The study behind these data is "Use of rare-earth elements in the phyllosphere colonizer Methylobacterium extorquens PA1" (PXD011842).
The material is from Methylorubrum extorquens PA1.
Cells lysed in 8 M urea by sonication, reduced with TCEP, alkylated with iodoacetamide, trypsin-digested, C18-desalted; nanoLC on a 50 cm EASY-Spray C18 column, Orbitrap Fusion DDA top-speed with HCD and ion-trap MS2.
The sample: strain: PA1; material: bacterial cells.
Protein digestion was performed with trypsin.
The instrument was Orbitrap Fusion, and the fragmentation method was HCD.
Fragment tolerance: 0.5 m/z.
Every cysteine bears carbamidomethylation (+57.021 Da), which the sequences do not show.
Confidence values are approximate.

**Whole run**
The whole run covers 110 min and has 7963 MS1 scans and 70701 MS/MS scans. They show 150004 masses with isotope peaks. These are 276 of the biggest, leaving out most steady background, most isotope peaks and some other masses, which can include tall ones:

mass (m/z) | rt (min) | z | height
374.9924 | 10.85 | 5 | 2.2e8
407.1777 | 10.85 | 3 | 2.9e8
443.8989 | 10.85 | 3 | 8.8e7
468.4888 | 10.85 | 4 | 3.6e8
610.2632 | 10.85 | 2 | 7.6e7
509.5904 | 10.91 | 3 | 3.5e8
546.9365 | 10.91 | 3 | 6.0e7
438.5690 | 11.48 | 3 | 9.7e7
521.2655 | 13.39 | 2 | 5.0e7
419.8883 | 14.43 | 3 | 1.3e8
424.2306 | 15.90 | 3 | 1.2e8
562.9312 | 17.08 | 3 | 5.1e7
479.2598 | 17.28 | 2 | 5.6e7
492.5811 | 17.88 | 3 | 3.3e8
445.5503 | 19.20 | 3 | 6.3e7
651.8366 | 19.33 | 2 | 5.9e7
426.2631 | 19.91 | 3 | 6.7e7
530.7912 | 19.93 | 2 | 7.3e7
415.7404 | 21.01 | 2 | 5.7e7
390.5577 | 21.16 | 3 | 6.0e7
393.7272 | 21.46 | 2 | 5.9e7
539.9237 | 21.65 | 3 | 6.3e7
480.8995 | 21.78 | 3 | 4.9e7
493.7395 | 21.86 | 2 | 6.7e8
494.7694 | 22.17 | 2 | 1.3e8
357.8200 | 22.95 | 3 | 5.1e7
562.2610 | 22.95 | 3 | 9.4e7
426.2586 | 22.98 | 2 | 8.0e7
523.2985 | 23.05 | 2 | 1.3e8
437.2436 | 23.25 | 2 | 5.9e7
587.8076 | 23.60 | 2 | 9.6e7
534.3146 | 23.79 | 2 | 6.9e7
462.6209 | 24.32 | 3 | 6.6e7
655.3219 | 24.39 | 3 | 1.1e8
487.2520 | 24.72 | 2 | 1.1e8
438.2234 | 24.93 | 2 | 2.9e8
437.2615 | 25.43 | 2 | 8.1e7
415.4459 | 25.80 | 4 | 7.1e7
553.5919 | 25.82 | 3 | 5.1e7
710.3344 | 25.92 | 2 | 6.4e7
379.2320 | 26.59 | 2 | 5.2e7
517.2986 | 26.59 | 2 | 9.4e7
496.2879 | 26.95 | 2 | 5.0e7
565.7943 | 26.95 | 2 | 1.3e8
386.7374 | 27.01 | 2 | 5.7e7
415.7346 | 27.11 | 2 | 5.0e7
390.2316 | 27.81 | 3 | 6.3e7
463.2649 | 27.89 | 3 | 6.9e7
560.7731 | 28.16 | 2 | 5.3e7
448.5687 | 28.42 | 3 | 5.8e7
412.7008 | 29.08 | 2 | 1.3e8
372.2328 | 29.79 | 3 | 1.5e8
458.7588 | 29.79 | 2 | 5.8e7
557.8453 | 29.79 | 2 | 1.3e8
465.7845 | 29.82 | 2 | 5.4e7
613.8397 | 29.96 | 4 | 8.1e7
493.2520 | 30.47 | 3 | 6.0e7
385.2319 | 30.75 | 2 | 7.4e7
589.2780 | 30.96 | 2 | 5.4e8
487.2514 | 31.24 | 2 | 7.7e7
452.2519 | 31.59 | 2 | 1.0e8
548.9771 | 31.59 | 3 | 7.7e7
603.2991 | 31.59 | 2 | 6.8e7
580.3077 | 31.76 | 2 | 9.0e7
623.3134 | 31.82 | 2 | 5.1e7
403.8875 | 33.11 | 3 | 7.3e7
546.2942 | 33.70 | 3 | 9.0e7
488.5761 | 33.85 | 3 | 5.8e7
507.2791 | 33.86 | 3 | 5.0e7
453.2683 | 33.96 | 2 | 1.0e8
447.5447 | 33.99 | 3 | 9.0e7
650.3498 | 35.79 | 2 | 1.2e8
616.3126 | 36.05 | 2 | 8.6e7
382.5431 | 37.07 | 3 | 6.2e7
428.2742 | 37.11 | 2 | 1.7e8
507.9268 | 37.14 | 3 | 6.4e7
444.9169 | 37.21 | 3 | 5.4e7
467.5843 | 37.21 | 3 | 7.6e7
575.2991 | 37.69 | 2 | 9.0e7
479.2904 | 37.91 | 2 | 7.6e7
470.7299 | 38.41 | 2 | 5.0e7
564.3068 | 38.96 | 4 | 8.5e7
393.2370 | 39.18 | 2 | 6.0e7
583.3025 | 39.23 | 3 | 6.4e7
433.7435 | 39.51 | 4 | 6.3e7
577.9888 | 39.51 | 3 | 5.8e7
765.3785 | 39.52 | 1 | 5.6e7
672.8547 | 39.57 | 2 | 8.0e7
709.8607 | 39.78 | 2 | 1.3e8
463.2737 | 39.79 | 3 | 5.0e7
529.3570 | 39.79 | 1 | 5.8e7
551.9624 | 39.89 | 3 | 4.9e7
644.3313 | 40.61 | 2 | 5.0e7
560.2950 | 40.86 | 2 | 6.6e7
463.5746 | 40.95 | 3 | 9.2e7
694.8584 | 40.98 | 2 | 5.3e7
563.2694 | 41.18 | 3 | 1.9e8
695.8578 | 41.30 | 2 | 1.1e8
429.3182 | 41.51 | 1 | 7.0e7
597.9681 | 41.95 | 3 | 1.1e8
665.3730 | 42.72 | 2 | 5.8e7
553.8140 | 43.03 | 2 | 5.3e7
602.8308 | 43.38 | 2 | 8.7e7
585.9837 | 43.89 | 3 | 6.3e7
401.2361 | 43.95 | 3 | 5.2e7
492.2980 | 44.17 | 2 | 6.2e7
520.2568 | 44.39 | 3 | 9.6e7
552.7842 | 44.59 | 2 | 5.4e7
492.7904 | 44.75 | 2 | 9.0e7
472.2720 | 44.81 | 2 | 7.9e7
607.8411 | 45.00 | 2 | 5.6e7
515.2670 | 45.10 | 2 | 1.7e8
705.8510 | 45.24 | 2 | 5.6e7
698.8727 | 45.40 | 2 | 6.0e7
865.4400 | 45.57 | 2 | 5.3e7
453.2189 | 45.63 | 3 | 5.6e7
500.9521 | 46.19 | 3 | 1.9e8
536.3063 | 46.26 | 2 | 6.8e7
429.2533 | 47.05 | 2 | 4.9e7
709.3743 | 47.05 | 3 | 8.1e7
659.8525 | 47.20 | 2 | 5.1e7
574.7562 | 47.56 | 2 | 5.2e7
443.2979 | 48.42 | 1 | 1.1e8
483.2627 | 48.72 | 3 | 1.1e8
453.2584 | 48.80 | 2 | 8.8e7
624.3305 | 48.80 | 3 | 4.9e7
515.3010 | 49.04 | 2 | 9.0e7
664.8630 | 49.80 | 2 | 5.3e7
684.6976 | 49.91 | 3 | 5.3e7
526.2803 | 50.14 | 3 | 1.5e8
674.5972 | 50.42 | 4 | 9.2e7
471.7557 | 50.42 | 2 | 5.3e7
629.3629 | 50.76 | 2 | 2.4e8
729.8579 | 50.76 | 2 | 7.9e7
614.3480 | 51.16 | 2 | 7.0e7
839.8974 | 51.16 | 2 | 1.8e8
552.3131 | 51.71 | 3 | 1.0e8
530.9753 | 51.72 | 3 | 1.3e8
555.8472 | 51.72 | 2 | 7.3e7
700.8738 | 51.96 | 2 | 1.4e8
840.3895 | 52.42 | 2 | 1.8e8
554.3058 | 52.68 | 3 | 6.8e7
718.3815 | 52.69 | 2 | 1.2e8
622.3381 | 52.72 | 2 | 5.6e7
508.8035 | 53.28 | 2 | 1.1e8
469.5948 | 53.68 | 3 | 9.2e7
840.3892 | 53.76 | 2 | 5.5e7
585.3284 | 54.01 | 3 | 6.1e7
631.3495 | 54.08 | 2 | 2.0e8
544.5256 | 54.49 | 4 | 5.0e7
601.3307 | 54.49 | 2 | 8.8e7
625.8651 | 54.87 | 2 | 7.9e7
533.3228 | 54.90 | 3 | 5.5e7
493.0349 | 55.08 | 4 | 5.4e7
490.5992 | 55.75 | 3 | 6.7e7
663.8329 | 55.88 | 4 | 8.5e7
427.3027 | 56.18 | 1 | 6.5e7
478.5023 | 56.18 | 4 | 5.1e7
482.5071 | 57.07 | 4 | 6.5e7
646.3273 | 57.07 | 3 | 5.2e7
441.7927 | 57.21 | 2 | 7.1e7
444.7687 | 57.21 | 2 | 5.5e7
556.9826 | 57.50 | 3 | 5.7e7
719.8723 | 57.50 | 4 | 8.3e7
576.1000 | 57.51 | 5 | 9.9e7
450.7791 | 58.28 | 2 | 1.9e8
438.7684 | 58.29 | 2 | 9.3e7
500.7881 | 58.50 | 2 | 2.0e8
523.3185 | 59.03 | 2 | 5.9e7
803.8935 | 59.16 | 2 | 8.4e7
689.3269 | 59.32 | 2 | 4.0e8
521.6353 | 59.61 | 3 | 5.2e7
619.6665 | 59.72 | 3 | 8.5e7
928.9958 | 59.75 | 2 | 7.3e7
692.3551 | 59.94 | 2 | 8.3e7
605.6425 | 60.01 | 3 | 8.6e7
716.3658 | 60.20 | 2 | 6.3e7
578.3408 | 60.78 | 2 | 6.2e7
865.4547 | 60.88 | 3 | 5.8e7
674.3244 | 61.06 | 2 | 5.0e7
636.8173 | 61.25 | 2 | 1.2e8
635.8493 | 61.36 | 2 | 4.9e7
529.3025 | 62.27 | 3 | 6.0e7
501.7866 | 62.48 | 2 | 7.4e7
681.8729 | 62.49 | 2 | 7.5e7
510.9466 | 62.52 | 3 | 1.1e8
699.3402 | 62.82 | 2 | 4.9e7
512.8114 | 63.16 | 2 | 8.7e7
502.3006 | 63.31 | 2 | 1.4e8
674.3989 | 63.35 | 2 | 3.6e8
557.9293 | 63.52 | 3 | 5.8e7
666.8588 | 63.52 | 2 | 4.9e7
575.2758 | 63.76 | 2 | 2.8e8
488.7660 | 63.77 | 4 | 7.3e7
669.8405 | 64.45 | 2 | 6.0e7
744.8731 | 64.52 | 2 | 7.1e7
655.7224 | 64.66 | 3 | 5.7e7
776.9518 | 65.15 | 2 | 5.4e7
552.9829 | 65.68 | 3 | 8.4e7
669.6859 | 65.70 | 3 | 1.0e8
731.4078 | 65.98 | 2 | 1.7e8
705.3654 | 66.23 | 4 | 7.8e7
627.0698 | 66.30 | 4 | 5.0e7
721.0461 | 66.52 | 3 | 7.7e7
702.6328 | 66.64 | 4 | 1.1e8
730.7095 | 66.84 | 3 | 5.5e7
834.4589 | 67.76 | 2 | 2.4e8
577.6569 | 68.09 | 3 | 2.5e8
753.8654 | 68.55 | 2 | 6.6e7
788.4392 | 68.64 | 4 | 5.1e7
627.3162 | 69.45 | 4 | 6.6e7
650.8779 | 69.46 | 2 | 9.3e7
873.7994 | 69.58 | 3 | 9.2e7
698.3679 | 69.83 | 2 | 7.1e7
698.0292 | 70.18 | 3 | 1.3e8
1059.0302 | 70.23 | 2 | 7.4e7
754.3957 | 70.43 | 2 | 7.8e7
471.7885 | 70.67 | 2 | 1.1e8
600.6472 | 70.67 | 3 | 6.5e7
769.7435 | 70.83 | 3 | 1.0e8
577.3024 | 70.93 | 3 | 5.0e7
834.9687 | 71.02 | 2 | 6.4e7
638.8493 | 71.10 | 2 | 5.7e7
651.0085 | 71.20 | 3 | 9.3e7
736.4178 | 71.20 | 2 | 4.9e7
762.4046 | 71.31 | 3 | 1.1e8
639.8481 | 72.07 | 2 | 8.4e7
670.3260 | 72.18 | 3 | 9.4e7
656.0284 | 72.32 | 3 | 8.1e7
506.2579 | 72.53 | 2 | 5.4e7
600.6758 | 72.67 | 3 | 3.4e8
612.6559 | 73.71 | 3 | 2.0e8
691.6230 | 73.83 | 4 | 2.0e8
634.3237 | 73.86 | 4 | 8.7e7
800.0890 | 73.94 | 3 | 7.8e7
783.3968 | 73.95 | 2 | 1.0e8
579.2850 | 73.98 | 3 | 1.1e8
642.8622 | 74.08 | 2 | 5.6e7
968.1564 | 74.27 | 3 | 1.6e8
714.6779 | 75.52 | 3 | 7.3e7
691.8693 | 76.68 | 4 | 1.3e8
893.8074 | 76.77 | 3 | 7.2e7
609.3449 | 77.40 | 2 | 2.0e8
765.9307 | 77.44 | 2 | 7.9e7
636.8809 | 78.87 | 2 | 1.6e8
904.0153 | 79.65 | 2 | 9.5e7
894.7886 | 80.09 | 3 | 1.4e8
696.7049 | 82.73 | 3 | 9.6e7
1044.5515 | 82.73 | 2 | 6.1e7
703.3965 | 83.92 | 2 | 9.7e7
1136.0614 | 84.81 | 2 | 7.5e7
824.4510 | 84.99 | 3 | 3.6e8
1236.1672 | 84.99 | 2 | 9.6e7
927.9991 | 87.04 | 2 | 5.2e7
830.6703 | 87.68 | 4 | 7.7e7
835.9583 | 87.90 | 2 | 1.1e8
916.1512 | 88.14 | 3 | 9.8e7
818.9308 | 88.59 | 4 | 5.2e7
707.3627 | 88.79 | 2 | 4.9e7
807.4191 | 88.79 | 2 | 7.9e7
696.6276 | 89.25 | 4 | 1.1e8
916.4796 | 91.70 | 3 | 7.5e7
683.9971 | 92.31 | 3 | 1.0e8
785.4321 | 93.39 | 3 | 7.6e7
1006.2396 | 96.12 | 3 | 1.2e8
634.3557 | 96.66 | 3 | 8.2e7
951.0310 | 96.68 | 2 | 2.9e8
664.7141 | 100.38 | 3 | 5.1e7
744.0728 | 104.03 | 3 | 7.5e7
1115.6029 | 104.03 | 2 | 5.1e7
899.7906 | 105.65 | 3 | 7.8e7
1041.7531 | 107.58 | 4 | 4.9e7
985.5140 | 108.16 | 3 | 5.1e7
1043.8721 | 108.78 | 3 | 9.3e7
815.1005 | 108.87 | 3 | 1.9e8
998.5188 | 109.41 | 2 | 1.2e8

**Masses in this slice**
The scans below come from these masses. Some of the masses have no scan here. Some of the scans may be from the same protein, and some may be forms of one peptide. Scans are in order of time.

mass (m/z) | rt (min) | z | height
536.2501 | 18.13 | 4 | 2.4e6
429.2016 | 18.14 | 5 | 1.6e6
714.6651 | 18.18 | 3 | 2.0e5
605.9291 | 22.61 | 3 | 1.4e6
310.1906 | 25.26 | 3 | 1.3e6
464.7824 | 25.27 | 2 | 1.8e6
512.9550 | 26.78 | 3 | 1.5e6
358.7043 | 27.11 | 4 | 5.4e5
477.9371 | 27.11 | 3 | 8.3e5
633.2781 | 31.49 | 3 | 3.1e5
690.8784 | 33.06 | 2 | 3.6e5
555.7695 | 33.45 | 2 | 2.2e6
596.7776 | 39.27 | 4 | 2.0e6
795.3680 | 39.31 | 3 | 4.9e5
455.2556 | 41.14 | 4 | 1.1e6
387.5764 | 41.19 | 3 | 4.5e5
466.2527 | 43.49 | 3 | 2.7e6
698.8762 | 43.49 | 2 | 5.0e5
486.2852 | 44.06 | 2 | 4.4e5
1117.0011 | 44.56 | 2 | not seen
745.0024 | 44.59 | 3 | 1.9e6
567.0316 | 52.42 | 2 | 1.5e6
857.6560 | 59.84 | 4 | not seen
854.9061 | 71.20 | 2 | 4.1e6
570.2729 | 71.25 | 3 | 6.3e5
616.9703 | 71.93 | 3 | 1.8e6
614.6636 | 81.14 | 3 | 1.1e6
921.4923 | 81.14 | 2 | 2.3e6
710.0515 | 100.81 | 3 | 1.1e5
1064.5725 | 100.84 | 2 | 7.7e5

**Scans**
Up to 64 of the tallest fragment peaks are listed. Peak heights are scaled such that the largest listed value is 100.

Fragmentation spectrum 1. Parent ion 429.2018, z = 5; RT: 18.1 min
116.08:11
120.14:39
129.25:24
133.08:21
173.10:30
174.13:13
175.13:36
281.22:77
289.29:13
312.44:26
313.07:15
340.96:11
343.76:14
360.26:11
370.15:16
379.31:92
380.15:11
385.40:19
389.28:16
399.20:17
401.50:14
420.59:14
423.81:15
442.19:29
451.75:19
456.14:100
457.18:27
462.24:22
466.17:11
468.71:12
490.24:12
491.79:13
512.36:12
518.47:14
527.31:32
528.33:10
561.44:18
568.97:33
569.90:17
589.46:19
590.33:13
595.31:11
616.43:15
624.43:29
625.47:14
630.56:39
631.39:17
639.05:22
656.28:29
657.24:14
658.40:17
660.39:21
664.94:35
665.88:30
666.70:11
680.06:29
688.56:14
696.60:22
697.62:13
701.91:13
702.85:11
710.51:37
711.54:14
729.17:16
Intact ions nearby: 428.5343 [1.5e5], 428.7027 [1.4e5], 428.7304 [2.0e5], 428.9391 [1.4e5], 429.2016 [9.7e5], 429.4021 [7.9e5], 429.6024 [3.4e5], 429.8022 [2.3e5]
Potential peptides:
1) VARDFPEEREECPAGSHR - secure
Source protein: S-methyl-5'-thioadenosine phosphorylase (mtnP, A0AAX3WB10, Methylorubrum extorquens)
Marked peaks: {"175.13": "y1+", "399.20": "y3+", "456.14": "y4+", "527.31": "y5+", "624.43": "y6+", "729.17": "y12++", "442.19": "b4+", "589.46": "b5+", "343.76": "b6++", "680.06": "b11++", "120.14": "imm(F)", "457.18": "y4+ M+1", "528.33": "y5+ M+1", "625.47": "y6+ M+1"}

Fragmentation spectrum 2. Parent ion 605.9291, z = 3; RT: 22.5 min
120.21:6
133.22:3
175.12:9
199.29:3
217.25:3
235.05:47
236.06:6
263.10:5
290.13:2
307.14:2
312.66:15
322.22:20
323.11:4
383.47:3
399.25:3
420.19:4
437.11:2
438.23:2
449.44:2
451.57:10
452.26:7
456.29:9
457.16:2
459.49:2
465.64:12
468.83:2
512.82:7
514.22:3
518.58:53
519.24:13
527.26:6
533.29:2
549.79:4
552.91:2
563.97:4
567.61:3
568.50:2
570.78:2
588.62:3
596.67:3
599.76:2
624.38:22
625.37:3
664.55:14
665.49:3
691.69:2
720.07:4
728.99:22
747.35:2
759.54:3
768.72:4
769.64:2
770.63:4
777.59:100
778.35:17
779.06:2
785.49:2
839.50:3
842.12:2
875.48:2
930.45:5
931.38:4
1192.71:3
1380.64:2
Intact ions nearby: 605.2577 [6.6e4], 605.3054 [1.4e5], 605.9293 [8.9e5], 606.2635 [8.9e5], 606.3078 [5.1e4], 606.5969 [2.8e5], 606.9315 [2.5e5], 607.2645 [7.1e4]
Relative to scan 1, this peptide measures about 326.21 Da lighter. The peaks in common include scan 1's y1+, y3+, y4+, y5+, y6+ and y12++. Moved by the same mass: scan 1's b5+ to 263.10 (b2+ here).
Potential peptides:
1) DFPEEREECPAGSHR - secure
Source protein: S-methyl-5'-thioadenosine phosphorylase (mtnP, A0AAX3WB10, Methylorubrum extorquens)
Marked peaks: {"175.12": "y1+", "399.25": "y3+", "456.29": "y4+", "527.26": "y5+", "624.38": "y6+", "312.66": "y6++", "599.76": "y10++", "664.55": "y11++", "728.99": "y12++", "777.59": "y13++", "518.58": "y13+++", "263.10": "b2+", "452.26": "b7++", "596.67": "b9++", "235.05": "a2+", "120.21": "imm(F)", "625.37": "y6+ M+1"}

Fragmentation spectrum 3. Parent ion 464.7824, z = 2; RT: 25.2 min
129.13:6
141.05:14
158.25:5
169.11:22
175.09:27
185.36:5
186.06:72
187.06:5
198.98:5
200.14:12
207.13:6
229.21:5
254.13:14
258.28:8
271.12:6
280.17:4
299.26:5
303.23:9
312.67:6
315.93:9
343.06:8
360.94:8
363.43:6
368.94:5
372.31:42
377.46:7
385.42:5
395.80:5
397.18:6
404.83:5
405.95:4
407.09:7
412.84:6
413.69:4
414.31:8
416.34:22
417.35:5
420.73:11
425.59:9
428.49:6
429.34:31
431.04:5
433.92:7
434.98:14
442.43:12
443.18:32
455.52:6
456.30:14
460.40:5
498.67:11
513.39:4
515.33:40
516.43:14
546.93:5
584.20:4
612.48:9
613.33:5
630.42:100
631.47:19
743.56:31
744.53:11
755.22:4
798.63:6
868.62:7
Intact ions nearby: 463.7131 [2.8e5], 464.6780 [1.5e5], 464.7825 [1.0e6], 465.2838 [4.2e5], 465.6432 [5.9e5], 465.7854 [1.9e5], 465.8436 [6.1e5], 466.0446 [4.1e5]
Potential peptides:
1) ANIDVLKR - secure
Source protein: S-methyl-5'-thioadenosine phosphorylase (mtnP, A0AAX3WB10, Methylorubrum extorquens)
Marked peaks: {"175.09": "y1+", "303.23": "y2+", "416.34": "y3+", "515.33": "y4+", "258.28": "y4++", "630.42": "y5+", "315.93": "y5++", "743.56": "y6+", "372.31": "y6++", "429.34": "y7++", "186.06": "b2+", "299.26": "b3+", "414.31": "b4+", "513.39": "b5+", "612.48": "y5-H2O+", "169.11": "b2-NH3+", "397.18": "b4-NH3+", "271.12": "a3+", "417.35": "y3+ M+1", "516.43": "y4+ M+1", "631.47": "y5+ M+1", "744.53": "y6+ M+1"}

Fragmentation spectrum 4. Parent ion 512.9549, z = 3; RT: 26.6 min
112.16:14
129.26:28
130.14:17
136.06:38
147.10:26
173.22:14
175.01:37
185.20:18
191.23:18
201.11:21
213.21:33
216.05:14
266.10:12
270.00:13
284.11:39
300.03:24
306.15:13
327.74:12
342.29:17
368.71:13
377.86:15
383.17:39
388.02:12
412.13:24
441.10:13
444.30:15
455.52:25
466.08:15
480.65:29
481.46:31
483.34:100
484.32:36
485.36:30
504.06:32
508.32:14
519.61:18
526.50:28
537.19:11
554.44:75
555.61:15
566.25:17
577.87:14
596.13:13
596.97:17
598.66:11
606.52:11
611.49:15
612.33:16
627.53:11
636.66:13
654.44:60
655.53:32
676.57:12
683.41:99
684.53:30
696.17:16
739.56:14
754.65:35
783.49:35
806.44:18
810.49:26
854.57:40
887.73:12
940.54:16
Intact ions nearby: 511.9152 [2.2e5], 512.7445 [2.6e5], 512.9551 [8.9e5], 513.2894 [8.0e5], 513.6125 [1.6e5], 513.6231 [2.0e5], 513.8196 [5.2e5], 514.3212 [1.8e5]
Potential peptides:
1) RIAAAAEAEGITVHK - secure
Source protein: S-methyl-5'-thioadenosine phosphorylase (mtnP, A0AAX3WB10, Methylorubrum extorquens)
Marked peaks: {"147.10": "y1+", "284.11": "y2+", "383.17": "y3+", "654.44": "y6+", "327.74": "y6++", "783.49": "y7+", "854.57": "y8+", "136.06": "b2++", "412.13": "b4+", "483.34": "b5+", "554.44": "b6+", "683.41": "b7+", "342.29": "b7++", "754.65": "b8+", "377.86": "b8++", "940.54": "b10+", "577.87": "b12++", "627.53": "b13++", "696.17": "b14++", "266.10": "y2-H2O+", "129.26": "a1+ or y1-H2O+", "555.61": "b6+ M+1", "655.53": "y6+ M+1", "684.53": "b7+ M+1"}

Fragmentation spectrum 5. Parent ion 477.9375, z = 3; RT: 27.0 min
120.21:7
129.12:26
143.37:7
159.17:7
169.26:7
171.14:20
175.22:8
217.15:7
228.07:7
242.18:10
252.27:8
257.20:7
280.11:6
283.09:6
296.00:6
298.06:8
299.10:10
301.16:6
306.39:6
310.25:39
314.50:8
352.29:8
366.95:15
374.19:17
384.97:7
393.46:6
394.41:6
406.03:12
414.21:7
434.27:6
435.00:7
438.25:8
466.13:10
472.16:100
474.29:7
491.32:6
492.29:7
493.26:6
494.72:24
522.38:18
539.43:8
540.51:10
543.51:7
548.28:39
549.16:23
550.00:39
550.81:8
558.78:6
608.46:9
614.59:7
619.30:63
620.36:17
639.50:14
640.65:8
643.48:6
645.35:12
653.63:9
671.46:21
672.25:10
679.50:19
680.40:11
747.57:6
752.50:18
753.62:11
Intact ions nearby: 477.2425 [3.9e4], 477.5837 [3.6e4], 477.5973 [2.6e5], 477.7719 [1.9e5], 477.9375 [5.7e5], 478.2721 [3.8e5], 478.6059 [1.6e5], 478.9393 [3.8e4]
Potential peptides:
1) ESVQLKKPEAFR - secure
Source protein: Xanthine dehydrogenase family protein molybdopterin-binding subunit (KEC54_26000, A0AAX3WDQ1, Methylorubrum extorquens)
Marked peaks: {"175.22": "y1+", "522.38": "y4+", "619.30": "y5+", "310.25": "y5++", "374.19": "y6++", "438.25": "y7++", "494.72": "y8++", "608.46": "y10++", "406.03": "y10+++", "217.15": "b2+", "550.00": "y9-H2O++", "472.16": "p-H2O+++", "120.21": "imm(F)", "620.36": "y5+ M+1"}

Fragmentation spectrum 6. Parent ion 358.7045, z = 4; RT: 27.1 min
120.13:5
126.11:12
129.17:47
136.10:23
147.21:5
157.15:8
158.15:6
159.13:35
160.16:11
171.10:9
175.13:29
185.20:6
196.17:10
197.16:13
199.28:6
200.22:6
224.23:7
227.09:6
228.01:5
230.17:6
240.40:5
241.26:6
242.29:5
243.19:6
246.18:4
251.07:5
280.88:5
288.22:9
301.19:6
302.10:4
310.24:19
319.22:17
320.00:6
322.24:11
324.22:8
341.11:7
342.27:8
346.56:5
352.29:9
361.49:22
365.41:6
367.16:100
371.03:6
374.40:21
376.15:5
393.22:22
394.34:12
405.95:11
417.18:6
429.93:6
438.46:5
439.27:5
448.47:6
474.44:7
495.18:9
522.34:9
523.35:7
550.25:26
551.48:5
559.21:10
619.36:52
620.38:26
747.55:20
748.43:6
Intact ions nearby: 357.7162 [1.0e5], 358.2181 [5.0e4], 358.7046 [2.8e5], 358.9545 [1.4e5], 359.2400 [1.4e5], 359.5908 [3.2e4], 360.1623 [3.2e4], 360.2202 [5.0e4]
Same neutral mass as scan 5, at another charge and at about the same time. The peaks in common include scan 5's y1+, y4+, y5+, y5++, y6++, y7++ and y8++.
Potential peptides:
1) ESVQLKKPEAFR - secure
Source protein: Xanthine dehydrogenase family protein molybdopterin-binding subunit (KEC54_26000, A0AAX3WDQ1, Methylorubrum extorquens)
Marked peaks: {"175.13": "y1+", "322.24": "y2+", "393.22": "y3+", "197.16": "y3++", "522.34": "y4+", "619.36": "y5+", "310.24": "y5++", "747.55": "y6+", "374.40": "y6++", "438.46": "y7++", "495.18": "y8++", "559.21": "y9++", "157.15": "y1-H2O+", "288.22": "a3+", "120.13": "imm(F)", "620.38": "y5+ M+1", "748.43": "y6+ M+1"}

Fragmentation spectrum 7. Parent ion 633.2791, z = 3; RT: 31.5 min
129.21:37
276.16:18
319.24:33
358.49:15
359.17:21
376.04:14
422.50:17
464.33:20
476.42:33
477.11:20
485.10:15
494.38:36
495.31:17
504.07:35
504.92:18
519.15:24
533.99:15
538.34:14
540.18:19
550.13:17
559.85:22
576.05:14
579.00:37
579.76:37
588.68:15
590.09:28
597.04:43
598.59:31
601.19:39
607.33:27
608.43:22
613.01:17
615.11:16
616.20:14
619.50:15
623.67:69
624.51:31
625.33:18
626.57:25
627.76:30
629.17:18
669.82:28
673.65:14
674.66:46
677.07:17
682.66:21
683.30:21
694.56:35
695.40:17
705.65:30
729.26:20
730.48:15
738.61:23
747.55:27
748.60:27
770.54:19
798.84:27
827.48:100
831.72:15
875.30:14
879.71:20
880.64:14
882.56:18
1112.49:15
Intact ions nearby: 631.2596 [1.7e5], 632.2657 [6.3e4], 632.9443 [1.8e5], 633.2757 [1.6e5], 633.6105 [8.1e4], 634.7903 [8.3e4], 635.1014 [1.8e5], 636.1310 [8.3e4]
Potential peptides: none found

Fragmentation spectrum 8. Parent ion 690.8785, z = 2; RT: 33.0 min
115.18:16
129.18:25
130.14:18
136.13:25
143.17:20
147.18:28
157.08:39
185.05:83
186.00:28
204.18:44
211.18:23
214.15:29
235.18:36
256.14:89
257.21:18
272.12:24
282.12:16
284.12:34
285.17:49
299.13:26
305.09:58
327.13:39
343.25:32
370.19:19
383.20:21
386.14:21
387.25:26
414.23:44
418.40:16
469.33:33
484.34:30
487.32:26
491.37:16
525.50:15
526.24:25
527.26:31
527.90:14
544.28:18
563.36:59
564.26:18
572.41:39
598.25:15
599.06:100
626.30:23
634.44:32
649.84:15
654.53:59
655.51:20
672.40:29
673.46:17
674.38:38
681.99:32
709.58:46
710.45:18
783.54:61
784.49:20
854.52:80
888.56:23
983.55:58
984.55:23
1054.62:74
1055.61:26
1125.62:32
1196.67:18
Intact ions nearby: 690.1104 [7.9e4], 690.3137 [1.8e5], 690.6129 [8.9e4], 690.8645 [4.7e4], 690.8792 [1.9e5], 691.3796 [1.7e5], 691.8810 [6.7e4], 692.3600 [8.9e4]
Compared with scan 4, this peptide measures about 156.10 Da lighter. The peaks in common include that scan's y1+, y2+, y3+, y6+, y7+ and y8+. Moved by the same mass: scan 4's b4+ to 256.14 (b3+ here), b5+ to 327.13 (b4+ here), b7+ to 527.26 (b6+ here), b8+ to 598.25 (b7+ here).
Potential peptides:
1) IAAAAEAEGITVHK - secure
Source protein: S-methyl-5'-thioadenosine phosphorylase (mtnP, A0AAX3WB10, Methylorubrum extorquens)
Marked peaks: {"147.18": "y1+", "284.12": "y2+", "383.20": "y3+", "484.34": "y4+", "654.53": "y6+", "783.54": "y7+", "854.52": "y8+", "983.55": "y9+", "1054.62": "y10+", "527.90": "y10++", "1125.62": "y11+", "563.36": "y11++", "1196.67": "y12+", "599.06": "y12++", "634.44": "y13++", "185.05": "b2+", "256.14": "b3+", "327.13": "b4+", "527.26": "b6+", "598.25": "b7+", "129.18": "y1-H2O+", "157.08": "a2+", "299.13": "a4+", "370.19": "a5+", "681.99": "p-H2O++", "655.51": "y6+ M+1", "984.55": "y9+ M+1", "1055.61": "y10+ M+1"}

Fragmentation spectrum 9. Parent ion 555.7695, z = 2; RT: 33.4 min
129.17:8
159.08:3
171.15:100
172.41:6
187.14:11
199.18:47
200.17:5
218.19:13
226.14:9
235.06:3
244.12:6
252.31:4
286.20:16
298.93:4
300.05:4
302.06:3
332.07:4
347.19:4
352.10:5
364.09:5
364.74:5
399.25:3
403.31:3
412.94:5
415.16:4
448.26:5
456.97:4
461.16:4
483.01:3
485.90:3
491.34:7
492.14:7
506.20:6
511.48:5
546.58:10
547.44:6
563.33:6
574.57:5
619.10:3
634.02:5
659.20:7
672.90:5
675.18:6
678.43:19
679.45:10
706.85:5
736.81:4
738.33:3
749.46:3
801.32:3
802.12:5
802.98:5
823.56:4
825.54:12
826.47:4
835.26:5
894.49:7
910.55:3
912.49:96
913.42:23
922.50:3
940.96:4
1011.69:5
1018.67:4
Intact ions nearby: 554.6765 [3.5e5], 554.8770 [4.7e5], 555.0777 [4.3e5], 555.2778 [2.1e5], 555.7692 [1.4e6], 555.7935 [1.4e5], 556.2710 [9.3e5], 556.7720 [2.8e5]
Potential peptides:
1) VVSFDDTEAK - secure
Source protein: Xanthine dehydrogenase family protein molybdopterin-binding subunit (KEC54_26000, A0AAX3WDQ1, Methylorubrum extorquens)
Marked peaks: {"218.19": "y2+", "347.19": "y3+", "448.26": "y4+", "563.33": "y5+", "678.43": "y6+", "825.54": "y7+", "912.49": "y8+", "199.18": "b2+", "286.20": "b3+", "129.17": "y1-H2O+", "894.49": "y8-H2O+", "171.15": "a2+", "546.58": "p-H2O++", "679.45": "y6+ M+1", "826.47": "y7+ M+1", "913.42": "y8+ M+1"}

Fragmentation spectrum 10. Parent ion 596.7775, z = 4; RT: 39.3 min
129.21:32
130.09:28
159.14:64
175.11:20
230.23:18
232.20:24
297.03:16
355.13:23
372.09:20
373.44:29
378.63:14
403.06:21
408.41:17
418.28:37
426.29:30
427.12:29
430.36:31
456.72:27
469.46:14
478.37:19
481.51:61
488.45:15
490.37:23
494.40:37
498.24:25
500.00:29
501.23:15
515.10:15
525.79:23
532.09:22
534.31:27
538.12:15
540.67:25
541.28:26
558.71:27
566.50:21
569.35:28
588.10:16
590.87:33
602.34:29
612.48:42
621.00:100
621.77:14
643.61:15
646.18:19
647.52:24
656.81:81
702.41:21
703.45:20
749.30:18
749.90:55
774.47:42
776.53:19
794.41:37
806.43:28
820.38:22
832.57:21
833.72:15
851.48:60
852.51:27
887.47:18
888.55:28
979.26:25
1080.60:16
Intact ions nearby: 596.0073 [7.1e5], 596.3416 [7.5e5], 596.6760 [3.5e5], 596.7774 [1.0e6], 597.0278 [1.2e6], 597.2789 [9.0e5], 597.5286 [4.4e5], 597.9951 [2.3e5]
Potential peptides:
1) IKDGACEIWACTQGPQAAHDR - secure
Source protein: Xanthine dehydrogenase family protein molybdopterin-binding subunit (KEC54_26000, A0AAX3WDQ1, Methylorubrum extorquens)
Marked peaks: {"175.11": "y1+", "498.24": "y4+", "569.35": "y5+", "794.41": "y7+", "851.48": "y8+", "426.29": "y8++", "490.37": "y9++", "1080.60": "y10+", "540.67": "y10++", "621.00": "y11++", "749.30": "y13++", "774.47": "b7+", "887.47": "b8+", "159.14": "imm(W)", "852.51": "y8+ M+1"}

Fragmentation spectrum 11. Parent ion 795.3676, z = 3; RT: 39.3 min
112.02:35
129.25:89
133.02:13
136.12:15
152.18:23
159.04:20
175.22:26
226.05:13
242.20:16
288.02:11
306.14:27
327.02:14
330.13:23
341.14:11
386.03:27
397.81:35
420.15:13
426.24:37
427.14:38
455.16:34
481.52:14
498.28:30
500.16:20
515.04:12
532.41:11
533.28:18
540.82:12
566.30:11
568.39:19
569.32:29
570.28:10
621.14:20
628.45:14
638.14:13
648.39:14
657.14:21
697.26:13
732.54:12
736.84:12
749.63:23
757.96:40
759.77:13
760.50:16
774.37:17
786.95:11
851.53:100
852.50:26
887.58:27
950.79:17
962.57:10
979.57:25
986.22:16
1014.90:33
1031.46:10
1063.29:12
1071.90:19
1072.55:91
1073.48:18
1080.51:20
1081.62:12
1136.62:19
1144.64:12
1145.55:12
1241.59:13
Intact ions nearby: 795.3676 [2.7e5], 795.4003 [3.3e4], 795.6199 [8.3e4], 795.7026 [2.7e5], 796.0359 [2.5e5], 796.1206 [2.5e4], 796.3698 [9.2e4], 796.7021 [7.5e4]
The same neutral mass as scan 10, in a different charge state and at about the same time. Shared peaks include that scan's y4+, y5+, y8+, y8++, y10+, y10++, y11++ and y13++.
Potential peptides:
1) IKDGACEIWACTQGPQAAHDR - secure
Source protein: Xanthine dehydrogenase family protein molybdopterin-binding subunit (KEC54_26000, A0AAX3WDQ1, Methylorubrum extorquens)
Marked peaks: {"175.22": "y1+", "427.14": "y3+", "498.28": "y4+", "569.32": "y5+", "397.81": "y7++", "851.53": "y8+", "426.24": "y8++", "979.57": "y9+", "1080.51": "y10+", "540.82": "y10++", "621.14": "y11++", "749.63": "y13++", "500.16": "y13+++", "950.79": "y16++", "986.22": "y17++", "1014.90": "y18++", "1071.90": "y19++", "757.96": "y20+++", "242.20": "b2+", "774.37": "b7+", "887.58": "b8+", "1144.64": "b10+", "962.57": "y9-NH3+", "786.95": "b14-H2O++", "159.04": "imm(W)", "570.28": "y5+ M+1", "852.50": "y8+ M+1", "1081.62": "y10+ M+1"}

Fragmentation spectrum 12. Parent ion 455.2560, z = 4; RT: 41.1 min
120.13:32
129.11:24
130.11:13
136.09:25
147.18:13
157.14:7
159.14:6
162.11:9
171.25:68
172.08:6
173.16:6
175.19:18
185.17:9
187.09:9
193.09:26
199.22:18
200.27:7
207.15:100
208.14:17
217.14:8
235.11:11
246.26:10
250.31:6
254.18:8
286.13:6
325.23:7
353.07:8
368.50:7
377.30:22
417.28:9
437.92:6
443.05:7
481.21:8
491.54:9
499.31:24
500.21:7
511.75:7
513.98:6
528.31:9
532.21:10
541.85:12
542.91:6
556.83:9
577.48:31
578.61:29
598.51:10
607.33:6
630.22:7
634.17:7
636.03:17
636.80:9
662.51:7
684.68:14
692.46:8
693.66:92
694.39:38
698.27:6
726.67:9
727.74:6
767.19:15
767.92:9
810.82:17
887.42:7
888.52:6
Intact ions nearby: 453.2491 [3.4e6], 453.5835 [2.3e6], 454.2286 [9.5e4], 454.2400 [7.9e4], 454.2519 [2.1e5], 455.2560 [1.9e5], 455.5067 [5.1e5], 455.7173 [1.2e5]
Potential peptides:
1) VVSFDDTEAKKVPGVVK - secure
Source protein: Xanthine dehydrogenase family protein molybdopterin-binding subunit (KEC54_26000, A0AAX3WDQ1, Methylorubrum extorquens)
Marked peaks: {"147.18": "y1+", "246.26": "y2+", "173.16": "y3++", "499.31": "y5+", "250.31": "y5++", "598.51": "y6+", "726.67": "y7+", "528.31": "y10++", "636.03": "y12++", "693.66": "y13++", "767.19": "y14++", "810.82": "y15++", "199.22": "b2+", "286.13": "b3+", "129.11": "y1-H2O+", "171.25": "a2+", "120.13": "imm(F)", "500.21": "y5+ M+1"}

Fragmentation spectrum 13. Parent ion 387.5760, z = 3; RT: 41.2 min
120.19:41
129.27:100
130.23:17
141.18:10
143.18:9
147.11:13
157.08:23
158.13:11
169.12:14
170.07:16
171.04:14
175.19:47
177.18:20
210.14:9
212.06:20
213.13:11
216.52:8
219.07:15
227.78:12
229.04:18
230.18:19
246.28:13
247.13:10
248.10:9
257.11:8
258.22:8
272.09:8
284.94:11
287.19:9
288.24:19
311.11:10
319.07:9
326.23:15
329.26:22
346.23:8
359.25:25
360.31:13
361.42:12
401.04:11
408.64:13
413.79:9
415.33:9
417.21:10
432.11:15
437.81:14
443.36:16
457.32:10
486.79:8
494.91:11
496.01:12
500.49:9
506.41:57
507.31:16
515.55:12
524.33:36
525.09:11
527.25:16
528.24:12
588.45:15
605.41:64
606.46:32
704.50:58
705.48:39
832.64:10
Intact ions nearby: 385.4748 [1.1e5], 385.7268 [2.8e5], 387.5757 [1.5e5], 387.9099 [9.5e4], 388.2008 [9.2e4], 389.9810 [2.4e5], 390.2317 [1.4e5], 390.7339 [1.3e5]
Potential peptides:
1) IGGTKVVFLAR - secure
Source protein: S-methyl-5'-thioadenosine phosphorylase (mtnP, A0AAX3WB10, Methylorubrum extorquens)
Marked peaks: {"175.19": "y1+", "246.28": "y2+", "359.25": "y3+", "506.41": "y4+", "605.41": "y5+", "704.50": "y6+", "832.64": "y7+", "496.01": "y9++", "524.33": "y10++", "329.26": "b4+", "457.32": "b5+", "210.14": "b3-H2O+", "143.18": "a2+", "120.19": "imm(F)", "507.31": "y4+ M+1", "606.46": "y5+ M+1"}

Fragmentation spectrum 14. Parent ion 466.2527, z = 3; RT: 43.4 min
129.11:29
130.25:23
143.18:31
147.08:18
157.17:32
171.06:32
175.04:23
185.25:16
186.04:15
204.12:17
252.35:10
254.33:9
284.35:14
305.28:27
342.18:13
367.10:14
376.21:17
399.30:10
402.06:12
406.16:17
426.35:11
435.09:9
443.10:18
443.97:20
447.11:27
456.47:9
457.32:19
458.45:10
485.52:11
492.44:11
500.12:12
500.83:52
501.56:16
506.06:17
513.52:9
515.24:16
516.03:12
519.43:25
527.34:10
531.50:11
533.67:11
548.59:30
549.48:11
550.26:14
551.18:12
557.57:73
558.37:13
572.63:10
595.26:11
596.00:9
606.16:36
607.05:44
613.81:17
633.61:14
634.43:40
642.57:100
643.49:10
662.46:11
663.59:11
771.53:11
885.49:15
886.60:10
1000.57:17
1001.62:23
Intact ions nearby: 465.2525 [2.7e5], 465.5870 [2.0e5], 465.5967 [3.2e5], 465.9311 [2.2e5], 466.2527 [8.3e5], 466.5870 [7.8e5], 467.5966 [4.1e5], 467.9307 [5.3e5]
Potential peptides:
1) IGLIDNHDITTGK - secure
Source protein: Xanthine dehydrogenase family protein molybdopterin-binding subunit (KEC54_26000, A0AAX3WDQ1, Methylorubrum extorquens)
Marked peaks: {"147.08": "y1+", "204.12": "y2+", "305.28": "y3+", "406.16": "y4+", "519.43": "y5+", "634.43": "y6+", "771.53": "y7+", "885.49": "y8+", "1000.57": "y9+", "500.83": "y9++", "557.57": "y10++", "613.81": "y11++", "642.57": "y12++", "171.06": "b2+", "284.35": "b3+", "143.18": "a2+", "886.60": "y8+ M+1"}

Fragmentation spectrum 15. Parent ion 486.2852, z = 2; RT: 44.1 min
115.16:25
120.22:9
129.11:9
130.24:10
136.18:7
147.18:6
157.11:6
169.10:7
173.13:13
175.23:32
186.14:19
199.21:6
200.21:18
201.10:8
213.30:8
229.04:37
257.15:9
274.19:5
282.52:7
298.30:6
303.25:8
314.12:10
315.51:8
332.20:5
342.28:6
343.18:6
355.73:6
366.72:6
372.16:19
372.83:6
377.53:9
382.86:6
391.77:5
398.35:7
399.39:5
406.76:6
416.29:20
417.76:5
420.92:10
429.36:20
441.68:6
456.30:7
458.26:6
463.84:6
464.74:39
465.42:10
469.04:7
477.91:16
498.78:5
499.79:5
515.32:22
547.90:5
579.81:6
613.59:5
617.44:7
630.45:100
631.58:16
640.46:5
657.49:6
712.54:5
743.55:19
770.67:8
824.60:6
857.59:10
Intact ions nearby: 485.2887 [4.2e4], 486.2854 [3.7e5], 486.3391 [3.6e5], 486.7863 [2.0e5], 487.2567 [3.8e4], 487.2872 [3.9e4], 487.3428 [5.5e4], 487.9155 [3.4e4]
Against scan 3, this peptide measures about 43.01 Da heavier. Recurring here: scan 3's y1+, y2+, y3+, y4+, y5+ and y6+. Shifted by that mass: that scan's b2+ to 229.04, b3+ to 342.28.
Potential peptides:
1) [Carbamyl]-ANIDVLKR - probable
Source protein: S-methyl-5'-thioadenosine phosphorylase (mtnP, A0AAX3WB10, Methylorubrum extorquens)
Marked peaks: {"175.23": "y1+", "303.25": "y2+", "416.29": "y3+", "515.32": "y4+", "630.45": "y5+", "743.55": "y6+", "857.59": "y7+", "115.16": "b1+", "229.04": "b2+", "342.28": "b3+", "157.11": "y1-H2O+", "398.35": "y3-H2O+", "314.12": "a3+", "429.36": "y7++ or a4+", "631.58": "y5+ M+1"}

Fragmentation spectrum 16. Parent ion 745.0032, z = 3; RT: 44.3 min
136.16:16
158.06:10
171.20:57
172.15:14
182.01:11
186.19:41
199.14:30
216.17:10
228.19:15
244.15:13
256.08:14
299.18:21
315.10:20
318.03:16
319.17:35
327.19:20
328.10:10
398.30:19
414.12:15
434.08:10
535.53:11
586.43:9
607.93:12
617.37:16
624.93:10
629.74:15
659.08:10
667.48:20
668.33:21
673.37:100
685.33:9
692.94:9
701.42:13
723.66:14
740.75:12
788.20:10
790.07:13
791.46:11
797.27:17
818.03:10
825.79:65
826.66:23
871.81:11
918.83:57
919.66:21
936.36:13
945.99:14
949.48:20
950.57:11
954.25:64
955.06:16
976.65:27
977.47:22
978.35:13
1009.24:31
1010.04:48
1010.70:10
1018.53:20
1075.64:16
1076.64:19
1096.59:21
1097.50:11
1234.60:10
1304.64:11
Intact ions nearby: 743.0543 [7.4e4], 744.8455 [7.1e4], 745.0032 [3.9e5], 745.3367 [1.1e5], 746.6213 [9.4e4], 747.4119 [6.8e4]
Potential peptides:
1) VVQAWGEETHFGNQDTDGSR - secure
Source protein: Xanthine dehydrogenase family protein molybdopterin-binding subunit (KEC54_26000, A0AAX3WDQ1, Methylorubrum extorquens)
Marked peaks: {"319.17": "y3+", "949.48": "y9+", "1096.59": "y10+", "617.37": "y11++", "825.79": "y15++", "918.83": "y16++", "954.25": "y17++", "199.14": "b2+", "327.19": "b3+", "398.30": "b4+", "244.15": "y2-H2O+", "171.20": "a2+", "299.18": "a3+", "950.57": "y9+ M+1", "1097.50": "y10+ M+1"}

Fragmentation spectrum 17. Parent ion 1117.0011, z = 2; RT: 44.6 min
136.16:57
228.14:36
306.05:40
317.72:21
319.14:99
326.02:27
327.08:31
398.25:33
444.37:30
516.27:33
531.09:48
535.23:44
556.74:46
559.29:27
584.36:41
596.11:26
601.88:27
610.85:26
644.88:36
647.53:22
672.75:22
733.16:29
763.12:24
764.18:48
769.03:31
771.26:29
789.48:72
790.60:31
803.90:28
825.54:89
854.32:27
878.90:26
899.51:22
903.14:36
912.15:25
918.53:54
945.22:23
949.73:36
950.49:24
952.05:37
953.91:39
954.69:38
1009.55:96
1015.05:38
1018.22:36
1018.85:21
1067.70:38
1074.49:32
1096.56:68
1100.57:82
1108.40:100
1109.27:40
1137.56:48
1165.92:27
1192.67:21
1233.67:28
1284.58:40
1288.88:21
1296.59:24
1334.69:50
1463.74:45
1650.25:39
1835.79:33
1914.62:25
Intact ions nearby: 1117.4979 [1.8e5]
The same neutral mass as scan 16, at another charge and at about the same time. Recurring here: that scan's b3+, b4+, y3+, y10+, y15++, y16++ and y17++.
Potential peptides:
1) VVQAWGEETHFGNQDTDGSR - secure
Source protein: Xanthine dehydrogenase family protein molybdopterin-binding subunit (KEC54_26000, A0AAX3WDQ1, Methylorubrum extorquens)
Marked peaks: {"319.14": "y3+", "535.23": "y5+", "1096.56": "y10+", "1233.67": "y11+", "1334.69": "y12+", "1463.74": "y13+", "825.54": "y15++", "1835.79": "y16+", "918.53": "y16++", "953.91": "y17++", "1018.22": "y18++", "1067.70": "y19++", "327.08": "b3+", "398.25": "b4+", "584.36": "b5+", "899.51": "b8+", "1137.56": "b10+", "1284.58": "b11+", "1914.62": "b17+", "945.22": "y17-H2O++", "1108.40": "p-H2O++"}

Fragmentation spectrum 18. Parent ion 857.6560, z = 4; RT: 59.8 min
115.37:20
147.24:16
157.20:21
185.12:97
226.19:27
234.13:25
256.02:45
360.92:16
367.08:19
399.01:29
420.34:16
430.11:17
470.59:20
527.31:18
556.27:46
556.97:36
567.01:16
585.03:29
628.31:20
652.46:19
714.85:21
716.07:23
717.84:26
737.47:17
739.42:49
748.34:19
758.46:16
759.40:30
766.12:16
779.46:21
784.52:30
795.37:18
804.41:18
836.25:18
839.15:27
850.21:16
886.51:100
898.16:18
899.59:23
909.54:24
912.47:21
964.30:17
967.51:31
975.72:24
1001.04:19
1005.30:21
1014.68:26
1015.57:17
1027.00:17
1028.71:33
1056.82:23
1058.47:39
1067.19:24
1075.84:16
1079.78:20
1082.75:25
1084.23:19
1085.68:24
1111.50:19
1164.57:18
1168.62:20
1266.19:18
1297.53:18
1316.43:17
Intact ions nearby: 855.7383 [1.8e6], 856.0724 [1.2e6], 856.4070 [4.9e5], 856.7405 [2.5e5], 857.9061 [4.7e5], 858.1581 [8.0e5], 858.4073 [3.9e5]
Relative to scan 8, the neutral mass is about 2046.85 Da heavier. The peaks in common include scan 8's b2+, b3+, b6+ and y1+.
Potential peptides:
1) IAAAAEAEGITVHKGGTYVCMEGPQFSSMAESK - secure
Source protein: S-methyl-5'-thioadenosine phosphorylase (mtnP, A0AAX3WB10, Methylorubrum extorquens)
Marked peaks: {"147.24": "y1+", "234.13": "y2+", "652.46": "y6+", "739.42": "y7+", "886.51": "y8+", "1014.68": "y9+", "1111.50": "y10+", "556.27": "y10++", "1168.62": "y11+", "585.03": "y11++", "1297.53": "y12+", "714.85": "y13++", "1005.30": "y18++", "1266.19": "y23++", "1058.47": "y30+++", "185.12": "b2+", "256.02": "b3+", "527.31": "b6+", "784.52": "b9+", "157.20": "a2+", "1015.57": "y9+ M+1"}

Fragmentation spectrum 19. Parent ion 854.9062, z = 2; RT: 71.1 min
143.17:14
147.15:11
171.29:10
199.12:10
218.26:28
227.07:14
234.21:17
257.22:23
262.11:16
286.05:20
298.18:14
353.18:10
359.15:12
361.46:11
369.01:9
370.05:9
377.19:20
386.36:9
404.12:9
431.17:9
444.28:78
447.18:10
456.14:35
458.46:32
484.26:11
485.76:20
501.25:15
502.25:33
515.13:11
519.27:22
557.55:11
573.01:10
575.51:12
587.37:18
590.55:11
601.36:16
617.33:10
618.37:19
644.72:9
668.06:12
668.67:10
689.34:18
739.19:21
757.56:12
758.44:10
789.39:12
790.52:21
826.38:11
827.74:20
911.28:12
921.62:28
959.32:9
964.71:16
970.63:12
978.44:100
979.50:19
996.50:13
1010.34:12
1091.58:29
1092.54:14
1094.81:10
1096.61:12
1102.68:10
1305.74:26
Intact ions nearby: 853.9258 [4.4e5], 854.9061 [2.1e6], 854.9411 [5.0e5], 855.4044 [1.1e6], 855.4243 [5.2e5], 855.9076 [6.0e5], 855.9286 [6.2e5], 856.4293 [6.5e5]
Potential peptides:
1) AANFDVIGMTNMPEAK - secure
Source protein: S-methyl-5'-thioadenosine phosphorylase (mtnP, A0AAX3WB10, Methylorubrum extorquens)
Marked peaks: {"147.15": "y1+", "218.26": "y2+", "444.28": "y4+", "575.51": "y5+", "689.34": "y6+", "790.52": "y7+", "921.62": "y8+", "978.44": "y9+", "1091.58": "y10+", "1305.74": "y12+", "143.17": "b2+", "257.22": "b3+", "519.27": "b5+", "618.37": "b6+", "501.25": "b5-H2O+", "502.25": "b5-NH3+", "601.36": "b6-NH3+", "979.50": "y9+ M+1", "1092.54": "y10+ M+1"}

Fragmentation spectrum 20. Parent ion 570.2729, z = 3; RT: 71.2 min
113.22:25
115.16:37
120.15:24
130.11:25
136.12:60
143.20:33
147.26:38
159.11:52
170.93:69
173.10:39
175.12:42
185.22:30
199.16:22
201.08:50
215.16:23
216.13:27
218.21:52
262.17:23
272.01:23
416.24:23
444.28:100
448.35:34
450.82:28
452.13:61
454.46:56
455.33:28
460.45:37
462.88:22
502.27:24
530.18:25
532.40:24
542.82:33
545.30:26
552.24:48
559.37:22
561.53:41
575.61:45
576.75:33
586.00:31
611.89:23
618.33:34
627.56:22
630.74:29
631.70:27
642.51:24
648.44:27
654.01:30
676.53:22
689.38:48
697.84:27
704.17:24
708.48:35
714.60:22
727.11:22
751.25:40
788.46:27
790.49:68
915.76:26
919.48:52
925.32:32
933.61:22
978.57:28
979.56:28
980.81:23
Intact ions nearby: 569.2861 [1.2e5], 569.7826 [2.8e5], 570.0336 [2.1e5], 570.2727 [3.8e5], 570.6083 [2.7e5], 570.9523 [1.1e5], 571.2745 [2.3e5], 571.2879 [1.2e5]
Same neutral mass as scan 19, in a different charge state and at about the same time. Recurring here: scan 19's b2+, b6+, y1+, y2+, y4+, y6+, y7+ and y9+.
Potential peptides:
1) AANFDVIGMTNMPEAK - secure
Source protein: S-methyl-5'-thioadenosine phosphorylase (mtnP, A0AAX3WB10, Methylorubrum extorquens)
Marked peaks: {"147.26": "y1+", "218.21": "y2+", "444.28": "y4+", "689.38": "y6+", "790.49": "y7+", "978.57": "y9+", "727.11": "y13++", "143.20": "b2+", "618.33": "b6+", "788.46": "b8+", "919.48": "b9+", "460.45": "b9++", "130.11": "y1-NH3+", "115.16": "a2+", "120.15": "imm(F)"}

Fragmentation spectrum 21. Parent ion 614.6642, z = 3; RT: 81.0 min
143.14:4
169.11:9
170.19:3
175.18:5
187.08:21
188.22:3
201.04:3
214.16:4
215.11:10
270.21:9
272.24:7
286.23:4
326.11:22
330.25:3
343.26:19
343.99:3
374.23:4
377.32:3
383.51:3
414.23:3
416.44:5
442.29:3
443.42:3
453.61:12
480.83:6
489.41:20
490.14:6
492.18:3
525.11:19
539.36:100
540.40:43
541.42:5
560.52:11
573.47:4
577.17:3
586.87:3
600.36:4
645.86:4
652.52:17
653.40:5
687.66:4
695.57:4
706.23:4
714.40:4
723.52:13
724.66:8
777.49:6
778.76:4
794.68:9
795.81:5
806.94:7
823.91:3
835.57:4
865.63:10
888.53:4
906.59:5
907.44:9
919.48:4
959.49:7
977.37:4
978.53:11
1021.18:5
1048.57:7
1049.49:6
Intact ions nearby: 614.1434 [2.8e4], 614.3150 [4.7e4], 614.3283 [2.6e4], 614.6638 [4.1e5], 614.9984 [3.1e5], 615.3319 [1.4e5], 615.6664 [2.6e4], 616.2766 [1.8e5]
Potential peptides:
1) TLGYGDVAEAAAALPVPAR - secure
Source protein: Xanthine dehydrogenase family protein molybdopterin-binding subunit (KEC54_26000, A0AAX3WDQ1, Methylorubrum extorquens)
Marked peaks: {"175.18": "y1+", "343.26": "y3+", "442.29": "y4+", "539.36": "y5+", "270.21": "y5++", "652.52": "y6+", "723.52": "y7+", "794.68": "y8+", "865.63": "y9+", "215.11": "b2+", "272.24": "b3+", "906.59": "b9+", "453.61": "b9++", "489.41": "b10++", "1048.57": "b11+", "560.52": "b12++", "888.53": "b9-H2O+", "959.49": "b10-H2O+", "525.11": "b11++ or y11-NH3++", "540.40": "y5+ M+1", "653.40": "y6+ M+1", "724.66": "y7+ M+1", "795.81": "y8+ M+1"}

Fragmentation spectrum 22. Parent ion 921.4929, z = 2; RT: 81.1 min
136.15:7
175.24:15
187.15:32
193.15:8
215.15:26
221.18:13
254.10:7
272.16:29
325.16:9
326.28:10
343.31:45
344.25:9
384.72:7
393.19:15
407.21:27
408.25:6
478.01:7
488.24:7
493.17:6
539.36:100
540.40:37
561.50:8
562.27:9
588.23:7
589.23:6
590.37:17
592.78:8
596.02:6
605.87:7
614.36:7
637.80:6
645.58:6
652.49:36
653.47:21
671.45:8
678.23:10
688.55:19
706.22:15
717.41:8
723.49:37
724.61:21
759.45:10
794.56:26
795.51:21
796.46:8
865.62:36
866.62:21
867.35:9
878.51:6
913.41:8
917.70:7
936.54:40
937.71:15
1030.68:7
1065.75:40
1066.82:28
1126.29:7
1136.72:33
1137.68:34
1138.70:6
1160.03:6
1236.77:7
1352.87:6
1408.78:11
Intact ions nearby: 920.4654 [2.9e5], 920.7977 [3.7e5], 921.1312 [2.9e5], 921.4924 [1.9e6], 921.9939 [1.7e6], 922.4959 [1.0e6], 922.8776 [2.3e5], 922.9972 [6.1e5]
The same neutral mass as scan 21, in a different charge state and at about the same time. Recurring here: that scan's b3+, y1+, y3+, y5+, y6+, y7+, y8+ and y9+.
Potential peptides:
1) TLGYGDVAEAAAALPVPAR - secure
Source protein: Xanthine dehydrogenase family protein molybdopterin-binding subunit (KEC54_26000, A0AAX3WDQ1, Methylorubrum extorquens)
Marked peaks: {"175.24": "y1+", "343.31": "y3+", "539.36": "y5+", "652.49": "y6+", "723.49": "y7+", "794.56": "y8+", "865.62": "y9+", "936.54": "y10+", "1065.75": "y11+", "1136.72": "y12+", "215.15": "b2+", "272.16": "b3+", "326.28": "y3-NH3+", "254.10": "b3-H2O+", "759.45": "b8-H2O+", "1030.68": "b11-H2O+", "187.15": "a2+", "407.21": "a4+", "878.51": "a9+", "136.15": "imm(Y)", "540.40": "y5+ M+1", "724.61": "y7+ M+1", "866.62": "y9+ M+1", "937.71": "y10+ M+1", "1066.82": "y11+ M+1"}

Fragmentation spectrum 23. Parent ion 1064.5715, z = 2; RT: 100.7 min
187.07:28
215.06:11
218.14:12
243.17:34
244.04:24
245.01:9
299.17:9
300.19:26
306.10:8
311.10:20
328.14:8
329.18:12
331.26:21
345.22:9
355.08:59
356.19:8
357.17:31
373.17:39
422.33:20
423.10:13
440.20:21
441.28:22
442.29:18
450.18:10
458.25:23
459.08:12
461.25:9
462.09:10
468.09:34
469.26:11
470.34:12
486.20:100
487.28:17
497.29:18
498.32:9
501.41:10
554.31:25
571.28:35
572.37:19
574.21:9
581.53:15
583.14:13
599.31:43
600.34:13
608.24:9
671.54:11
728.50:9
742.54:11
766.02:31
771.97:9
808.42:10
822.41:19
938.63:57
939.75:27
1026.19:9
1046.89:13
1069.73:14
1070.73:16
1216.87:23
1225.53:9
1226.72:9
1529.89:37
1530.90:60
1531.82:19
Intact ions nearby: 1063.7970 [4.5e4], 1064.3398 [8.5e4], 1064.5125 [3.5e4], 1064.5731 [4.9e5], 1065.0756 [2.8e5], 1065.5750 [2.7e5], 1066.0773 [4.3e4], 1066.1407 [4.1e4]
Potential peptides:
1) IEGGEIPSEFMPLGGIAVIAK - secure
Source protein: Xanthine dehydrogenase family protein molybdopterin-binding subunit (KEC54_26000, A0AAX3WDQ1, Methylorubrum extorquens)
Marked peaks: {"218.14": "y2+", "331.26": "y3+", "501.41": "y5+", "671.54": "y7+", "728.50": "y8+", "938.63": "y10+", "1069.73": "y11+", "1216.87": "y12+", "1529.89": "y15+", "243.17": "b2+", "300.19": "b3+", "357.17": "b4+", "486.20": "b5+", "599.31": "b6+", "468.09": "b5-H2O+", "329.18": "a4+", "458.25": "a5+", "571.28": "a6+", "469.26": "b5-H2O+ M+1", "487.28": "b5+ M+1", "600.34": "b6+ M+1", "939.75": "y10+ M+1"}

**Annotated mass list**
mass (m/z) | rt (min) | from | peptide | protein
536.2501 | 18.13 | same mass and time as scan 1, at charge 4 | VARDFPEEREECPAGSHR | mtnP
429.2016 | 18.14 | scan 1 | VARDFPEEREECPAGSHR | mtnP
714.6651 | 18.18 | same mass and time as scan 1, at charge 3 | VARDFPEEREECPAGSHR | mtnP
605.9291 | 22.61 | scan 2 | DFPEEREECPAGSHR | mtnP
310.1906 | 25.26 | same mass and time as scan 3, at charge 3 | ANIDVLKR | mtnP
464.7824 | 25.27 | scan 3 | ANIDVLKR | mtnP
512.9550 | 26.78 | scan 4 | RIAAAAEAEGITVHK | mtnP
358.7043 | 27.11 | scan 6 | ESVQLKKPEAFR | Xanthine dehydrogenase family protein molybdopterin-binding subunit (A0AAX3WDQ1)
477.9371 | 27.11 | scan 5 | ESVQLKKPEAFR | Xanthine dehydrogenase family protein molybdopterin-binding subunit (A0AAX3WDQ1)
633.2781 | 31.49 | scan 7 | no label | -
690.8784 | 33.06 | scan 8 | IAAAAEAEGITVHK | mtnP
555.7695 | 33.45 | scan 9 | VVSFDDTEAK | Xanthine dehydrogenase family protein molybdopterin-binding subunit (A0AAX3WDQ1)
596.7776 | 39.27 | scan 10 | IKDGACEIWACTQGPQAAHDR | Xanthine dehydrogenase family protein molybdopterin-binding subunit (A0AAX3WDQ1)
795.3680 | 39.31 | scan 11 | IKDGACEIWACTQGPQAAHDR | Xanthine dehydrogenase family protein molybdopterin-binding subunit (A0AAX3WDQ1)
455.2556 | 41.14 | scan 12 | VVSFDDTEAKKVPGVVK | Xanthine dehydrogenase family protein molybdopterin-binding subunit (A0AAX3WDQ1)
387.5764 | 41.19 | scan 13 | IGGTKVVFLAR | mtnP
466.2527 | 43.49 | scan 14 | IGLIDNHDITTGK | Xanthine dehydrogenase family protein molybdopterin-binding subunit (A0AAX3WDQ1)
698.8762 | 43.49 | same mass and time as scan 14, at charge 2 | IGLIDNHDITTGK | Xanthine dehydrogenase family protein molybdopterin-binding subunit (A0AAX3WDQ1)
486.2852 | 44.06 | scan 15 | [Carbamyl]-ANIDVLKR | mtnP
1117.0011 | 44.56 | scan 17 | VVQAWGEETHFGNQDTDGSR | Xanthine dehydrogenase family protein molybdopterin-binding subunit (A0AAX3WDQ1)
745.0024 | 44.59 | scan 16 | VVQAWGEETHFGNQDTDGSR | Xanthine dehydrogenase family protein molybdopterin-binding subunit (A0AAX3WDQ1)
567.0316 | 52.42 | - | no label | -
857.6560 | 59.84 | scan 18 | IAAAAEAEGITVHKGGTYVCMEGPQFSSMAESK | mtnP
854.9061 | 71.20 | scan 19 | AANFDVIGMTNMPEAK | mtnP
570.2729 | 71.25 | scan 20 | AANFDVIGMTNMPEAK | mtnP
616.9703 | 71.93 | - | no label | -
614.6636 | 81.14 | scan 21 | TLGYGDVAEAAAALPVPAR | Xanthine dehydrogenase family protein molybdopterin-binding subunit (A0AAX3WDQ1)
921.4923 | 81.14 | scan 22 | TLGYGDVAEAAAALPVPAR | Xanthine dehydrogenase family protein molybdopterin-binding subunit (A0AAX3WDQ1)
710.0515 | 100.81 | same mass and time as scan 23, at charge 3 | IEGGEIPSEFMPLGGIAVIAK | Xanthine dehydrogenase family protein molybdopterin-binding subunit (A0AAX3WDQ1)
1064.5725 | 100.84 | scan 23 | IEGGEIPSEFMPLGGIAVIAK | Xanthine dehydrogenase family protein molybdopterin-binding subunit (A0AAX3WDQ1)

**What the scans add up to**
- Scans 1, 2, 3, 4, 8, 13, 15, 18, 19 and 20: 8 peptides of S-methyl-5'-thioadenosine phosphorylase (mtnP, A0AAX3WB10, Methylorubrum extorquens). These scans cover residues 44-54, 70-77, 140-173, 177-192 and 243-260 of its 291 residues.
- Scans 5, 6, 9, 10, 11, 12, 14, 16, 17, 21, 22 and 23: 8 peptides of Xanthine dehydrogenase family protein molybdopterin-binding subunit (KEC54_26000, A0AAX3WDQ1, Methylorubrum extorquens). These scans cover residues 122-141, 191-221, 228-240, 267-283, 287-307 and 391-411 of its 783 residues.